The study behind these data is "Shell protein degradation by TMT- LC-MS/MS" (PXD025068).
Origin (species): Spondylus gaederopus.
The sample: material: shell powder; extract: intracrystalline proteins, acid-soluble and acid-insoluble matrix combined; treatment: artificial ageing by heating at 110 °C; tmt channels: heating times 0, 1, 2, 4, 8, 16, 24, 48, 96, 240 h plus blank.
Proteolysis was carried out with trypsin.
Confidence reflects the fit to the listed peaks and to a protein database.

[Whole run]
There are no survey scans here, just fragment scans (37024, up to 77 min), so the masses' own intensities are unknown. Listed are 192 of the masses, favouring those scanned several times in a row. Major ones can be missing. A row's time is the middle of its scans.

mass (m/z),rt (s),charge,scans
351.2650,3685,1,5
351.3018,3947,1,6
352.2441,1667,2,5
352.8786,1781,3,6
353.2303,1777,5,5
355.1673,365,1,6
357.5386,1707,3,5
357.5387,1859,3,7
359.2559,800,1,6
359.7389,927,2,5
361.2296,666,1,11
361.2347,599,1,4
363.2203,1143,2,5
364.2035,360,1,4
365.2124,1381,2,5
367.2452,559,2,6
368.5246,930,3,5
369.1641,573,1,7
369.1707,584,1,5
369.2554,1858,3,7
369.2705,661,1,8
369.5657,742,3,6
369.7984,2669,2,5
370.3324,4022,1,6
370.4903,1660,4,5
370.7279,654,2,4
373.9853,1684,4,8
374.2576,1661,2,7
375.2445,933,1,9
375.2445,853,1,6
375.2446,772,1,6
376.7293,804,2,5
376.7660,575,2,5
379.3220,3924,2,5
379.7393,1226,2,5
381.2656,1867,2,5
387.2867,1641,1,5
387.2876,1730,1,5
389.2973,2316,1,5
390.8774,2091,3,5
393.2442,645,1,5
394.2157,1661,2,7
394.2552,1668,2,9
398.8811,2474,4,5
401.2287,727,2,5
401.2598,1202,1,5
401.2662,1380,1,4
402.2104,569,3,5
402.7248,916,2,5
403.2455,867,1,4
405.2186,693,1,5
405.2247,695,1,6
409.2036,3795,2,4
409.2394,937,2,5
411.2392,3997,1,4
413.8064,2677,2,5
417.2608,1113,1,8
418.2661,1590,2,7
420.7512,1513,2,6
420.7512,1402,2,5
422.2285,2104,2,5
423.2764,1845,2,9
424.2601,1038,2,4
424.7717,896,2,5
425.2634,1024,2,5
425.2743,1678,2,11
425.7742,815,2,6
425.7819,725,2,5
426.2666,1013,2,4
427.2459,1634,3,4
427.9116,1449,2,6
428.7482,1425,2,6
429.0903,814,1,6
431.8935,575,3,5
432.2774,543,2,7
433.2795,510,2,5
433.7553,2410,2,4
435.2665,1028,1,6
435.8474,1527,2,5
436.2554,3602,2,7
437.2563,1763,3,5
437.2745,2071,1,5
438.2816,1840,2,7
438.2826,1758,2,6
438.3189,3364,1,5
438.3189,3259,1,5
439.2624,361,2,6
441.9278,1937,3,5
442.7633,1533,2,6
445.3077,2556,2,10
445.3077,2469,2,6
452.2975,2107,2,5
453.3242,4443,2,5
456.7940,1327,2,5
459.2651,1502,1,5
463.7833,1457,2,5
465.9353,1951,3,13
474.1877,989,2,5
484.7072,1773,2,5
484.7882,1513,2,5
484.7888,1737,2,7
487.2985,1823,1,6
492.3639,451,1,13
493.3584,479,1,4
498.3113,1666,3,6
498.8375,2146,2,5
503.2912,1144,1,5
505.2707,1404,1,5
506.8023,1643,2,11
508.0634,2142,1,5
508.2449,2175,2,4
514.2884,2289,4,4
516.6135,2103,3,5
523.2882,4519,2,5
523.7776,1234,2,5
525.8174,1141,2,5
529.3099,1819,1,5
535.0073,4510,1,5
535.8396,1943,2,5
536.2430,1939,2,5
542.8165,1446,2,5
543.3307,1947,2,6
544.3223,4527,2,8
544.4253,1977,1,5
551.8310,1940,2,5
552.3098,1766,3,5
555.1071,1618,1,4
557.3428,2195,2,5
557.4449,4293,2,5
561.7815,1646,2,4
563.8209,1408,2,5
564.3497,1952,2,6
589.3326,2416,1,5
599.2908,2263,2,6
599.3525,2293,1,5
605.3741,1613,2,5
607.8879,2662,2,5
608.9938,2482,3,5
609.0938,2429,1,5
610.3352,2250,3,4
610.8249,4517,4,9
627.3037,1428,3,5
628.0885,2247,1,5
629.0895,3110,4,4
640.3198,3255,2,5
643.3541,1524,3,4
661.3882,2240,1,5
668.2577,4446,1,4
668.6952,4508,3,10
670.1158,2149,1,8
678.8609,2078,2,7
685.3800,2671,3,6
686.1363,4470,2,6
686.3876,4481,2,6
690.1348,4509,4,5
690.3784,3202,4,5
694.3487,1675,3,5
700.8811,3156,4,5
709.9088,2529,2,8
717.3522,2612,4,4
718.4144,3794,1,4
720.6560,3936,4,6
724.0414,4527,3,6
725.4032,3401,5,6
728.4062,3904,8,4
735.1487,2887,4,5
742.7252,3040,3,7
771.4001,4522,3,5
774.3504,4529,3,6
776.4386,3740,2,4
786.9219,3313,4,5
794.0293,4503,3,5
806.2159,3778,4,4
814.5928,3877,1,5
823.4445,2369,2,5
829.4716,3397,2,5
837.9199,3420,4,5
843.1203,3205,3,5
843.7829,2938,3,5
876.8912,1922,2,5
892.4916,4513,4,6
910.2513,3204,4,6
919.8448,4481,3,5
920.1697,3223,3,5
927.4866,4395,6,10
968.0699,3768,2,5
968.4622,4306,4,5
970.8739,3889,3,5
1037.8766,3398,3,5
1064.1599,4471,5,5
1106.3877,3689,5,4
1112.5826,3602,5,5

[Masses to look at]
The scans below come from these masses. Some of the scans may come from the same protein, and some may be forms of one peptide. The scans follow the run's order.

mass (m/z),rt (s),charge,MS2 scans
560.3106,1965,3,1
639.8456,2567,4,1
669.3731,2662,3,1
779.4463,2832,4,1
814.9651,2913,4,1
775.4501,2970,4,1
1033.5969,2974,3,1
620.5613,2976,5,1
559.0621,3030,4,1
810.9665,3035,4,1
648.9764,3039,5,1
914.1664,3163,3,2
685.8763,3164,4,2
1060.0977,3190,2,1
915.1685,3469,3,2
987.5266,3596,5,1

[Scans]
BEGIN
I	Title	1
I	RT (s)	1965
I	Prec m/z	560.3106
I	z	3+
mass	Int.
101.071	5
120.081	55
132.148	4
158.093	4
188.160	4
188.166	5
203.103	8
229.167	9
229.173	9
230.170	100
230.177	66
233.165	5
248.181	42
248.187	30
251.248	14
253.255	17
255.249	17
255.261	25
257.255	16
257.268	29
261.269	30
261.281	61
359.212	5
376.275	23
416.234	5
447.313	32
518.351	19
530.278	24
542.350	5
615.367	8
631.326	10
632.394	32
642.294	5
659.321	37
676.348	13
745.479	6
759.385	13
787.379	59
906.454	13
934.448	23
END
Candidates:
  [TMT6plex]-EGNEQFINAAK[TMT6plex]	secure
Fragment ions:
imm(Q)	101.071
imm(F)	120.081
intact tag	230.170
b1	359.212
y1	376.275
b2	416.234
y2	447.313
y3	518.351
b3	530.278
y4-NH3	615.367
a4	631.326
y4	632.394
b4-NH3	642.294
b4	659.321
y5	745.479
a5	759.385
b5	787.379
a6	906.454
b6	934.448

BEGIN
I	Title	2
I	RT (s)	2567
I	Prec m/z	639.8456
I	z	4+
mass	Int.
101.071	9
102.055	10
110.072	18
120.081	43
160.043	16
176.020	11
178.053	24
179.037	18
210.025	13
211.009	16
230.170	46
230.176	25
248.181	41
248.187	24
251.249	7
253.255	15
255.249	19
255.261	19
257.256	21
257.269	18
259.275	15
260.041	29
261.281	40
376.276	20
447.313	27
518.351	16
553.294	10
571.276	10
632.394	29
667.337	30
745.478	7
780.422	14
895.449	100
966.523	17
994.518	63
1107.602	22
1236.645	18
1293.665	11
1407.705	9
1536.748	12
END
Relative to scan 1, this peptide measures about 877.44 Da heavier. Recurring here: scan 1's y1, y2, y3, y4 and y5. Moved by the same mass: that scan's b1 to 1236.645 (b9 here), b2 to 1293.665 (b10 here), b3 to 1407.705 (b11 here), b4 to 1536.748 (b12 here).
Candidates:
  [TMT6plex]-GEHNIDVLEGNEQFINAAK[TMT6plex]	secure
Fragment ions:
imm(Q)	101.071
imm(E)	102.055
imm(H)	110.072
imm(F)	120.081
intact tag	230.170
y1	376.276
y2	447.313
y3	518.351
b3	553.294
y4	632.394
b4	667.337
y5	745.478
b5	780.422
b6	895.449
a7	966.523
b7	994.518
b8	1107.602
b9	1236.645
b10	1293.665
b11	1407.705
b12	1536.748

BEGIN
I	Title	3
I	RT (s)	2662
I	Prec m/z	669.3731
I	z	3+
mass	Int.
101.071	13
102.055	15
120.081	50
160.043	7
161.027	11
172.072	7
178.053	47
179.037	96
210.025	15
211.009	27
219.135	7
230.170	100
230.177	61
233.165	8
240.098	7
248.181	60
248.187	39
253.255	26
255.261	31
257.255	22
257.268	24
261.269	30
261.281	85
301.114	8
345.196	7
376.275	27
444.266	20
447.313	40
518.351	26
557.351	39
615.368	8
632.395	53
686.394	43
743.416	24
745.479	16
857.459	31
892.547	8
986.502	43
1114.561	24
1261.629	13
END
Relative to scan 1, this peptide measures about 327.19 Da heavier. Recurring here: that scan's y1, y2, y3, y4 and y5. Shifted by that mass: scan 1's b1 to 686.394 (b4 here), b2 to 743.416 (b5 here), b3 to 857.459 (b6 here), b4 to 986.502 (b7 here), b5 to 1114.561 (b8 here).
Candidates:
  [TMT6plex]-DVLEGNEQFINAAK[TMT6plex]	secure
Fragment ions:
imm(Q)	101.071
imm(E)	102.055
imm(F)	120.081
intact tag	230.170
internal EGN	301.114
b1	345.196
y1	376.275
b2	444.266
y2	447.313
y3	518.351
b3	557.351
y4-NH3	615.368
y4	632.395
b4	686.394
b5	743.416
y5	745.479
b6	857.459
y6	892.547
b7	986.502
b8	1114.561
b9	1261.629

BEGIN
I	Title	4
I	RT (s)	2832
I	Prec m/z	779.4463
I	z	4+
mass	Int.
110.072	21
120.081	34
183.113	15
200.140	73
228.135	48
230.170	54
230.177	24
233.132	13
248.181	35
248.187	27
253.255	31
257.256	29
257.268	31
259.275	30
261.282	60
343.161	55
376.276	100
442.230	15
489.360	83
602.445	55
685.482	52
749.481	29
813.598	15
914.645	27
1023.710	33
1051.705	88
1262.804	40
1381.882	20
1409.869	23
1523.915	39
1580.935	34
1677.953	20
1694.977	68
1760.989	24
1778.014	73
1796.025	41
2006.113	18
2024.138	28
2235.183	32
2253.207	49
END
Candidates:
  [TMT6plex]-K[TMT6plex]IITHPNFNGNTLDNDIM[Oxidation]LIK[TMT6plex]	secure
Fragment ions:
imm(H)	110.072
imm(F)	120.081
intact tag	230.170
internal LDN	343.161
y1	376.276
y2	489.360
y3	602.445
y4-CH4SO	685.482
y4	749.481
b3	813.598
b4	914.645
a5	1023.710
b5	1051.705
b7	1262.804
a8	1381.882
b8	1409.869
b9	1523.915
b10	1580.935
b11-NH3	1677.953
b11	1694.977
b12-H2O	1778.014
b12	1796.025
b14-H2O	2006.113
b14	2024.138
b16-H2O	2235.183
b16	2253.207

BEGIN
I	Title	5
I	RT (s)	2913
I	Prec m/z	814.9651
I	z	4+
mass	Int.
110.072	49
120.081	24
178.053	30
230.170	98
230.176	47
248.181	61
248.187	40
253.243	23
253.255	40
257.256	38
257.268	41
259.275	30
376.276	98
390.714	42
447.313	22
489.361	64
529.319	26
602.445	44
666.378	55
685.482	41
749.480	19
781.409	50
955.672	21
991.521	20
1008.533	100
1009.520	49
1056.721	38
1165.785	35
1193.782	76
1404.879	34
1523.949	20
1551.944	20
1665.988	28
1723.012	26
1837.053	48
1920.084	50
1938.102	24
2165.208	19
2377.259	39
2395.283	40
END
Relative to scan 4, this peptide measures about 142.08 Da heavier. Recurring here: scan 4's y1, y2, y3 and y4. Moved by the same mass: that scan's b3 to 955.672 (b5 here), b4 to 1056.721 (b6 here), b5 to 1193.782 (b7 here), b7 to 1404.879 (b9 here), b8 to 1551.944 (b10 here).
Candidates:
  [TMT6plex]-AAK[TMT6plex]IITHPNFNGNTLDNDIM[Oxidation]LIK[TMT6plex]	secure
Fragment ions:
imm(H)	110.072
imm(F)	120.081
intact tag	230.170
y1	376.276
y2	489.361
y3	602.445
y4-CH4SO	685.482
y4	749.480
b5	955.672
b6	1056.721
a7	1165.785
b7	1193.782
b9	1404.879
a10	1523.949
b10	1551.944
b11	1665.988
b12	1723.012
b13	1837.053
b14-H2O	1920.084
b14	1938.102
b18-H2O	2377.259
b18	2395.283

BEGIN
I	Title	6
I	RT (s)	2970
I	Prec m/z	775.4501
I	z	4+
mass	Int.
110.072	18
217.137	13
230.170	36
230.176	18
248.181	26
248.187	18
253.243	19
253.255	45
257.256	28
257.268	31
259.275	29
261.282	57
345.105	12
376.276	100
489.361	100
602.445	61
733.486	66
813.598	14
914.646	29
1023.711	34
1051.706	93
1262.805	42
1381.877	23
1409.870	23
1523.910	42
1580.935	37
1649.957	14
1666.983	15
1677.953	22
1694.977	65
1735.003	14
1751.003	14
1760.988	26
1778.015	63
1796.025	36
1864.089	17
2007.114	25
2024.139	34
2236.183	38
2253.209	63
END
Relative to scan 4, this peptide measures about 15.98 Da lighter. Recurring here: that scan's b10, b11, b12, b14, b16, y1, y2 and y3. Moved by the same mass: that scan's y4 to 733.486.
Candidates:
  [TMT6plex]-K[TMT6plex]IITHPNFNGNTLDNDIMLIK[TMT6plex]	secure
Fragment ions:
imm(H)	110.072
intact tag	230.170
internal DND	345.105
y1	376.276
y2	489.361
y3	602.445
y4	733.486
b3	813.598
b4	914.646
a5	1023.711
b5	1051.706
b7	1262.805
a8	1381.877
b8	1409.870
b9	1523.910
b10	1580.935
a11	1666.983
b11-NH3	1677.953
b11	1694.977
b12-H2O	1778.015
b12	1796.025
b14-NH3	2007.114
b14	2024.139
b16-NH3	2236.183
b16	2253.209

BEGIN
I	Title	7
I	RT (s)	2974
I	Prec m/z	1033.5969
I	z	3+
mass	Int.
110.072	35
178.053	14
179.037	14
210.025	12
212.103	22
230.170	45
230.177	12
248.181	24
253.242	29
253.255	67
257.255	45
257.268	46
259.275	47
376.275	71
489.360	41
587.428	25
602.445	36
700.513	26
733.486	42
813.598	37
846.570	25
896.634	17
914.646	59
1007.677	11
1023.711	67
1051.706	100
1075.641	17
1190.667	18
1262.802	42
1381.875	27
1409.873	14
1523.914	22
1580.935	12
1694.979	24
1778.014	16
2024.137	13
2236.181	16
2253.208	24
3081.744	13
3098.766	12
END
Same neutral mass as scan 6, in a different charge state and at about the same time. The peaks in common include scan 6's b10, b11, b14, b16, y1, y2, y3 and y4.
Candidates:
  [TMT6plex]-K[TMT6plex]IITHPNFNGNTLDNDIMLIK[TMT6plex]	secure
Fragment ions:
imm(H)	110.072
internal PN	212.103
intact tag	230.170
y1	376.275
y2	489.360
b1	587.428
y3	602.445
b2	700.513
y4	733.486
b3	813.598
y5	846.570
b4-H2O	896.634
b4	914.646
a5	1023.711
b5	1051.706
y7	1075.641
y8	1190.667
b7	1262.802
a8	1381.875
b8	1409.873
b9	1523.914
b10	1580.935
b11	1694.979
b12-H2O	1778.014
b14	2024.137
b16-NH3	2236.181
b16	2253.208
p	3098.766

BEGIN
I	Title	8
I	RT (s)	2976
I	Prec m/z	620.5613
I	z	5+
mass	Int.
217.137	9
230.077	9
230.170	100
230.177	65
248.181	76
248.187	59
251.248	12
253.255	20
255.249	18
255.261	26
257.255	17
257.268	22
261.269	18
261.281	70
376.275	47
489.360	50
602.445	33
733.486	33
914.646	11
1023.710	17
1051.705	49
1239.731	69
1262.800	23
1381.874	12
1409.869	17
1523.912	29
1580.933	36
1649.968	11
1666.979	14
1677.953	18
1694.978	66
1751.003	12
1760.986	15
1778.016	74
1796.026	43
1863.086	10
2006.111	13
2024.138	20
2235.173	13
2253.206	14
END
The same neutral mass as scan 6, in a different charge state and at about the same time. Shared peaks include that scan's b11, b12, b14, b16, y1, y2, y3 and y4.
Candidates:
  [TMT6plex]-K[TMT6plex]IITHPNFNGNTLDNDIMLIK[TMT6plex]	secure
Fragment ions:
internal DN	230.077
intact tag	230.170
y1	376.275
y2	489.360
y3	602.445
y4	733.486
b4	914.646
a5	1023.710
b5	1051.705
b7	1262.800
a8	1381.874
b8	1409.869
b9	1523.912
b10	1580.933
a11	1666.979
b11-NH3	1677.953
b11	1694.978
b12-H2O	1778.016
b12	1796.026
b14-H2O	2006.111
b14	2024.138
b16	2253.206

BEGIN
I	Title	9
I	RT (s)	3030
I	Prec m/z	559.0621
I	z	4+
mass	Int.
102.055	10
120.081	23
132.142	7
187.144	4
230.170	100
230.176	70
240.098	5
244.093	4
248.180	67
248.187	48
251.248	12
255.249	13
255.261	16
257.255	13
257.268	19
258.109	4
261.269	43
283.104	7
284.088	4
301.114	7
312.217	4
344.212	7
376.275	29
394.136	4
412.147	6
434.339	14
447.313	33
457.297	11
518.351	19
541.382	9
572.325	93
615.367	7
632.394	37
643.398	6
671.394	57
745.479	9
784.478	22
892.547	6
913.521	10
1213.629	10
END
Relative to scan 3, the neutral mass is about 227.12 Da heavier. The peaks in common include scan 3's y1, y2, y3, y4, y5 and y6. Shifted by that mass: scan 3's b1 to 572.325 (b3 here), b2 to 671.394 (b4 here), b3 to 784.478 (b5 here), b4 to 913.521 (b6 here), b7 to 1213.629 (b9 here).
Candidates:
  [TMT6plex]-NIDVLEGNEQFINAAK[TMT6plex]	secure
Fragment ions:
imm(E)	102.055
imm(F)	120.081
intact tag	230.170
internal EQ-H2O	240.098
internal NE	244.093
internal EQ	258.109
internal EGN-H2O	283.104
internal EGN	301.114
b1	344.212
y1	376.275
y2	447.313
b2	457.297
y3	518.351
b3	572.325
y4-NH3	615.367
y4	632.394
a4	643.398
b4	671.394
y5	745.479
b5	784.478
y6	892.547
b6	913.521
b9	1213.629

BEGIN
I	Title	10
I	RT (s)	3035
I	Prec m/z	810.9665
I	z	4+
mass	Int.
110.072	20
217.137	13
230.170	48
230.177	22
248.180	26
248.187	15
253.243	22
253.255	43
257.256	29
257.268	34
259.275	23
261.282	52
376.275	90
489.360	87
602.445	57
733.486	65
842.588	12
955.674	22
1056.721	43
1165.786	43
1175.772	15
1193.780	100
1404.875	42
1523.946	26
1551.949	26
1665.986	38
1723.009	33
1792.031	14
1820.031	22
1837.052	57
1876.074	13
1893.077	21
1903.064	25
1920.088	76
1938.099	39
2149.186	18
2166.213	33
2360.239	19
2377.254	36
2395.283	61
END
Compared with scan 5, this peptide measures about 15.99 Da lighter. The peaks in common include scan 5's b11, b12, b13, b14, b18, y1, y2 and y3. Moved by the same mass: scan 5's y4 to 733.486.
Candidates:
  [TMT6plex]-AAK[TMT6plex]IITHPNFNGNTLDNDIMLIK[TMT6plex]	secure
Fragment ions:
imm(H)	110.072
intact tag	230.170
y1	376.275
y2	489.360
y3	602.445
y4	733.486
b4	842.588
b5	955.674
b6	1056.721
a7	1165.786
b7-H2O	1175.772
b7	1193.780
b9	1404.875
a10	1523.946
b10	1551.949
b11	1665.986
b12	1723.009
b13-NH3	1820.031
b13	1837.052
b14-H2O	1920.088
b14	1938.099
b16-NH3	2149.186
b16	2166.213
b18-H2O	2377.254
b18	2395.283

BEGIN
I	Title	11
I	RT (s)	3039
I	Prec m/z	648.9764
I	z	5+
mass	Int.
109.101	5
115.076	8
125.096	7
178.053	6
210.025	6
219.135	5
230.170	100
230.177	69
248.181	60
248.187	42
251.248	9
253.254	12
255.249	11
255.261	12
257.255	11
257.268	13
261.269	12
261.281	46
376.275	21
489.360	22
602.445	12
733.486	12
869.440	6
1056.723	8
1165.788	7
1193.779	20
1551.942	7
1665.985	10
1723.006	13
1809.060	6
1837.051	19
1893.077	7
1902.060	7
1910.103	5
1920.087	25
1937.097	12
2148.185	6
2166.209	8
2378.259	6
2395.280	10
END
The same neutral mass as scan 10, at another charge and at about the same time. Recurring here: scan 10's b12, b13, b16, b18, y1, y2, y3 and y4.
Candidates:
  [TMT6plex]-AAK[TMT6plex]IITHPNFNGNTLDNDIMLIK[TMT6plex]	secure
Fragment ions:
intact tag	230.170
y1	376.275
y2	489.360
y3	602.445
y4	733.486
b6	1056.723
a7	1165.788
b7	1193.779
b10	1551.942
b11	1665.985
b12	1723.006
a13	1809.060
b13	1837.051
b14-H2O	1920.087
b16-H2O	2148.185
b16	2166.209
b18-NH3	2378.259
b18	2395.280

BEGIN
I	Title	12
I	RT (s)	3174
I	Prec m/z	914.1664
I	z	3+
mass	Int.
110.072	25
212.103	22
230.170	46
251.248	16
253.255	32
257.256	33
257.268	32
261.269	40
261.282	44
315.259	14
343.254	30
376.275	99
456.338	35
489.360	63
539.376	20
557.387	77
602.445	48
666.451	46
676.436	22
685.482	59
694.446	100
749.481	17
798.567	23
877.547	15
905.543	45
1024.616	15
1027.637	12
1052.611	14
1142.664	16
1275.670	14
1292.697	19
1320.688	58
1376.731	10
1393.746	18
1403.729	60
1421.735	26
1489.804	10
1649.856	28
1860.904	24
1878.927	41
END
Candidates:
  [TMT6plex]-IITHPNFN[Ammonia-loss]GNTLDNDIM[Oxidation]LIK[TMT6plex]	outside chance
  [TMT6plex]-IITHPNFNGN[Ammonia-loss]TLDNDIM[Oxidation]LIK[TMT6plex]	outside chance
The site of the modification is ambiguous.
Fragment ions under the best match:
imm(H)	110.072
internal PN	212.103
intact tag	230.170
a1	315.259
b1	343.254
y1	376.275
b2	456.338
y2	489.360
b3-H2O	539.376
b3	557.387
y3	602.445
a4	666.451
b4-H2O	676.436
y4-CH4SO	685.482
b4	694.446
y4	749.481
y5-CH4SO	798.567
a6	877.547
b6	905.543
a7	1024.616
y7-CH4SO	1027.637
b7	1052.611
y8-CH4SO	1142.664
a10	1292.697
b10	1320.688
a11	1393.746
b11-H2O	1403.729
b11	1421.735
b13	1649.856
b15-H2O	1860.904
b15	1878.927

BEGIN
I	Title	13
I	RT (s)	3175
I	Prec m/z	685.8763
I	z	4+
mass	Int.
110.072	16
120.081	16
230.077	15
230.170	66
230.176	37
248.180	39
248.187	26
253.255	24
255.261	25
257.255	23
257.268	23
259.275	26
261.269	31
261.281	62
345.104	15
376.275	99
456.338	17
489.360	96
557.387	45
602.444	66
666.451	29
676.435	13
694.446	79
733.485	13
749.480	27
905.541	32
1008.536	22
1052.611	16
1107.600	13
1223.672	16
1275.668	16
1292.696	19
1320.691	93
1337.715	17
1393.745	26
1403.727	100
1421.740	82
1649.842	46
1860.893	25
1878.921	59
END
Candidates:
  [TMT6plex]-IITHPNFNGN[Ammonia-loss]TLDNDIM[Oxidation]LIK[TMT6plex]	uncertain
  [TMT6plex]-IITHPNFNGNTLDN[Ammonia-loss]DIM[Oxidation]LIK[TMT6plex]	outside chance
  [TMT6plex]-IITHPNFN[Ammonia-loss]GNTLDNDIM[Oxidation]LIK[TMT6plex]	outside chance
The site of the modification is ambiguous.
Fragment ions under the best match:
imm(H)	110.072
imm(F)	120.081
internal DN	230.077
intact tag	230.170
internal DND	345.104
y1	376.275
b2	456.338
y2	489.360
b3	557.387
y3	602.444
a4	666.451
b4-H2O	676.435
b4	694.446
y4	749.480
b6	905.541
b7	1052.611
b9	1223.672
a10	1292.696
b10	1320.691
a11	1393.745
b11-H2O	1403.727
b11	1421.740
b13	1649.842
b15	1878.921

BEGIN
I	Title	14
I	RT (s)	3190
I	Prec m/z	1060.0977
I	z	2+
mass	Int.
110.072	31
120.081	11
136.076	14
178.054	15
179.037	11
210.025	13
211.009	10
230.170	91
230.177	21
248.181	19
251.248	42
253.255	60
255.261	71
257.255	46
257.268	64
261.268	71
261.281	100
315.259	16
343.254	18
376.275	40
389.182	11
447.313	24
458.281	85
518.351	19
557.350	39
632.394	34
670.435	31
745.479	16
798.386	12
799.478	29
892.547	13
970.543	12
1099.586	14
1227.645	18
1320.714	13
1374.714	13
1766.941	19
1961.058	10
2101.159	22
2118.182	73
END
Compared with scan 3, the neutral mass is about 113.08 Da heavier. Recurring here: scan 3's y1, y2, y3, y4, y5 and y6. Moved by the same mass: that scan's b1 to 458.281 (b2 here), b2 to 557.350 (b3 here), b3 to 670.435 (b4 here), b4 to 799.478 (b5 here), b6 to 970.543 (b7 here).
Candidates:
  [TMT6plex]-IDVLEGNEQFINAAK[TMT6plex]	secure
Fragment ions:
imm(F)	120.081
intact tag	230.170
a1	315.259
b1	343.254
y1	376.275
y2	447.313
b2	458.281
y3	518.351
b3	557.350
y4	632.394
b4	670.435
y5	745.479
b5	799.478
y6	892.547
b7	970.543
b8	1099.586
b9	1227.645
y10	1320.714
b10	1374.714

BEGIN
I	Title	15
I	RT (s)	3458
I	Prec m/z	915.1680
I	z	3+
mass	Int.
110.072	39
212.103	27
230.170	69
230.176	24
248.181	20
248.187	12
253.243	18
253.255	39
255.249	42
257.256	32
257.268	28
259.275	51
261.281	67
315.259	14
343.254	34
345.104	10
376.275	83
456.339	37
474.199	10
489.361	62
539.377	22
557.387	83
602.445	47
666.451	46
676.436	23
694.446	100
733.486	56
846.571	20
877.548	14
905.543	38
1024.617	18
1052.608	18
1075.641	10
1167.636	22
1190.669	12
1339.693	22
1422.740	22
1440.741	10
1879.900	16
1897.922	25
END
Against scan 7, this peptide measures about 355.29 Da lighter. Recurring here: that scan's y1, y2, y3, y4, y5, y7 and y8. Moved by the same mass: that scan's b11 to 1339.693 (b10 here), b16 to 1897.922 (b15 here).
Candidates:
  [TMT6plex]-IITHPNFN[Deamidated]GN[Deamidated]TLDNDIMLIK[TMT6plex]	secure
Fragment ions:
imm(H)	110.072
internal PN	212.103
intact tag	230.170
a1	315.259
b1	343.254
internal DND	345.104
y1	376.275
b2	456.339
internal PNFN[Deamidated]	474.199
y2	489.361
b3-H2O	539.377
b3	557.387
y3	602.445
a4	666.451
b4-H2O	676.436
b4	694.446
y4	733.486
y5	846.571
a6	877.548
b6	905.543
a7	1024.617
b7	1052.608
y7	1075.641
b8	1167.636
y8	1190.669
b10	1339.693
b11	1440.741
b15-H2O	1879.900
b15	1897.922

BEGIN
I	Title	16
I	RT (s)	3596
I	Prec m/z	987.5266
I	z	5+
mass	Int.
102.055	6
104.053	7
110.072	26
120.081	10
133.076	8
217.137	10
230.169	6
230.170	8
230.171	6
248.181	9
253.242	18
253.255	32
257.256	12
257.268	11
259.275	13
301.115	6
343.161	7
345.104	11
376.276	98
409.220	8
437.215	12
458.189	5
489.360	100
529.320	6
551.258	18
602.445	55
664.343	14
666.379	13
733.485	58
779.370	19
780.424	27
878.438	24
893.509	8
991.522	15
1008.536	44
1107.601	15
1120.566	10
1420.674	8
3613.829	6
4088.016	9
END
Compared with scan 11, the neutral mass is about 1692.75 Da heavier. Recurring here: that scan's y1, y2, y3 and y4. Shifted by that mass: scan 11's b18 to 4088.016 (b35 here).
Candidates:
  LGEHNIDVLEGNEQFINAAK[TMT6plex]IITHPNFNGNTLDNDIMLIK[TMT6plex]	probable
Fragment ions:
imm(E)	102.055
imm(M)	104.053
imm(H)	110.072
imm(F)	120.081
intact tag	230.170
internal EGN	301.115
internal NID	343.161
internal DND	345.104
y1	376.276
a4	409.220
b4	437.215
internal LDND	458.189
y2	489.360
y7-H2O++	529.320
b5	551.258
y3	602.445
b6	664.343
y4	733.485
b7	779.370
b8	878.438
b9	991.522
b10	1120.566
b13	1420.674
b31-NH3	3613.829
b35	4088.016

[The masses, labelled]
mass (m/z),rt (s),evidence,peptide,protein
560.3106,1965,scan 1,[TMT6plex]-EGNEQFINAAK[TMT6plex],"Trypsin (P00761) of Sus scrofa, a contaminant"
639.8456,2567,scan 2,[TMT6plex]-GEHNIDVLEGNEQFINAAK[TMT6plex],"Trypsin (P00761) of Sus scrofa, a contaminant"
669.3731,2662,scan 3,[TMT6plex]-DVLEGNEQFINAAK[TMT6plex],"Trypsin (P00761) of Sus scrofa, a contaminant"
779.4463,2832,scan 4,[TMT6plex]-K[TMT6plex]IITHPNFNGNTLDNDIM[Oxidation]LIK[TMT6plex],"Trypsin (P00761) of Sus scrofa, a contaminant"
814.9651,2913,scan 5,[TMT6plex]-AAK[TMT6plex]IITHPNFNGNTLDNDIM[Oxidation]LIK[TMT6plex],"Trypsin (P00761) of Sus scrofa, a contaminant"
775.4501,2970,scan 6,[TMT6plex]-K[TMT6plex]IITHPNFNGNTLDNDIMLIK[TMT6plex],"Trypsin (P00761) of Sus scrofa, a contaminant"
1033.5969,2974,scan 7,[TMT6plex]-K[TMT6plex]IITHPNFNGNTLDNDIMLIK[TMT6plex],"Trypsin (P00761) of Sus scrofa, a contaminant"
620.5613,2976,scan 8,[TMT6plex]-K[TMT6plex]IITHPNFNGNTLDNDIMLIK[TMT6plex],"Trypsin (P00761) of Sus scrofa, a contaminant"
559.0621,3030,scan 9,[TMT6plex]-NIDVLEGNEQFINAAK[TMT6plex],"Trypsin (P00761) of Sus scrofa, a contaminant"
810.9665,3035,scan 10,[TMT6plex]-AAK[TMT6plex]IITHPNFNGNTLDNDIMLIK[TMT6plex],"Trypsin (P00761) of Sus scrofa, a contaminant"
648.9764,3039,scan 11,[TMT6plex]-AAK[TMT6plex]IITHPNFNGNTLDNDIMLIK[TMT6plex],"Trypsin (P00761) of Sus scrofa, a contaminant"
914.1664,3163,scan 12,[TMT6plex]-IITHPNFN[Ammonia-loss]GNTLDNDIM[Oxidation]LIK[TMT6plex] (only a guess),"Trypsin (P00761) of Sus scrofa, a contaminant, if the peptide is right"
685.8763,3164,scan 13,[TMT6plex]-IITHPNFNGN[Ammonia-loss]TLDNDIM[Oxidation]LIK[TMT6plex] (only a guess),"Trypsin (P00761) of Sus scrofa, a contaminant, if the peptide is right"
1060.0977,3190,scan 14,[TMT6plex]-IDVLEGNEQFINAAK[TMT6plex],"Trypsin (P00761) of Sus scrofa, a contaminant"
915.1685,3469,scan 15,[TMT6plex]-IITHPNFN[Deamidated]GN[Deamidated]TLDNDIMLIK[TMT6plex],"Trypsin (P00761) of Sus scrofa, a contaminant"
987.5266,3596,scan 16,LGEHNIDVLEGNEQFINAAK[TMT6plex]IITHPNFNGNTLDNDIMLIK[TMT6plex],"Trypsin (P00761) of Sus scrofa, a contaminant"

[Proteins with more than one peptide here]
- Scans 1, 2, 3, 4, 5, 6, 7, 8, 9, 10, 11, 14, 15 and 16: 9 peptides of Trypsin (P00761, Sus scrofa), a common contaminant. These scans cover residues 58-97 of its 231 residues. Scans 12 and 13 may belong here too.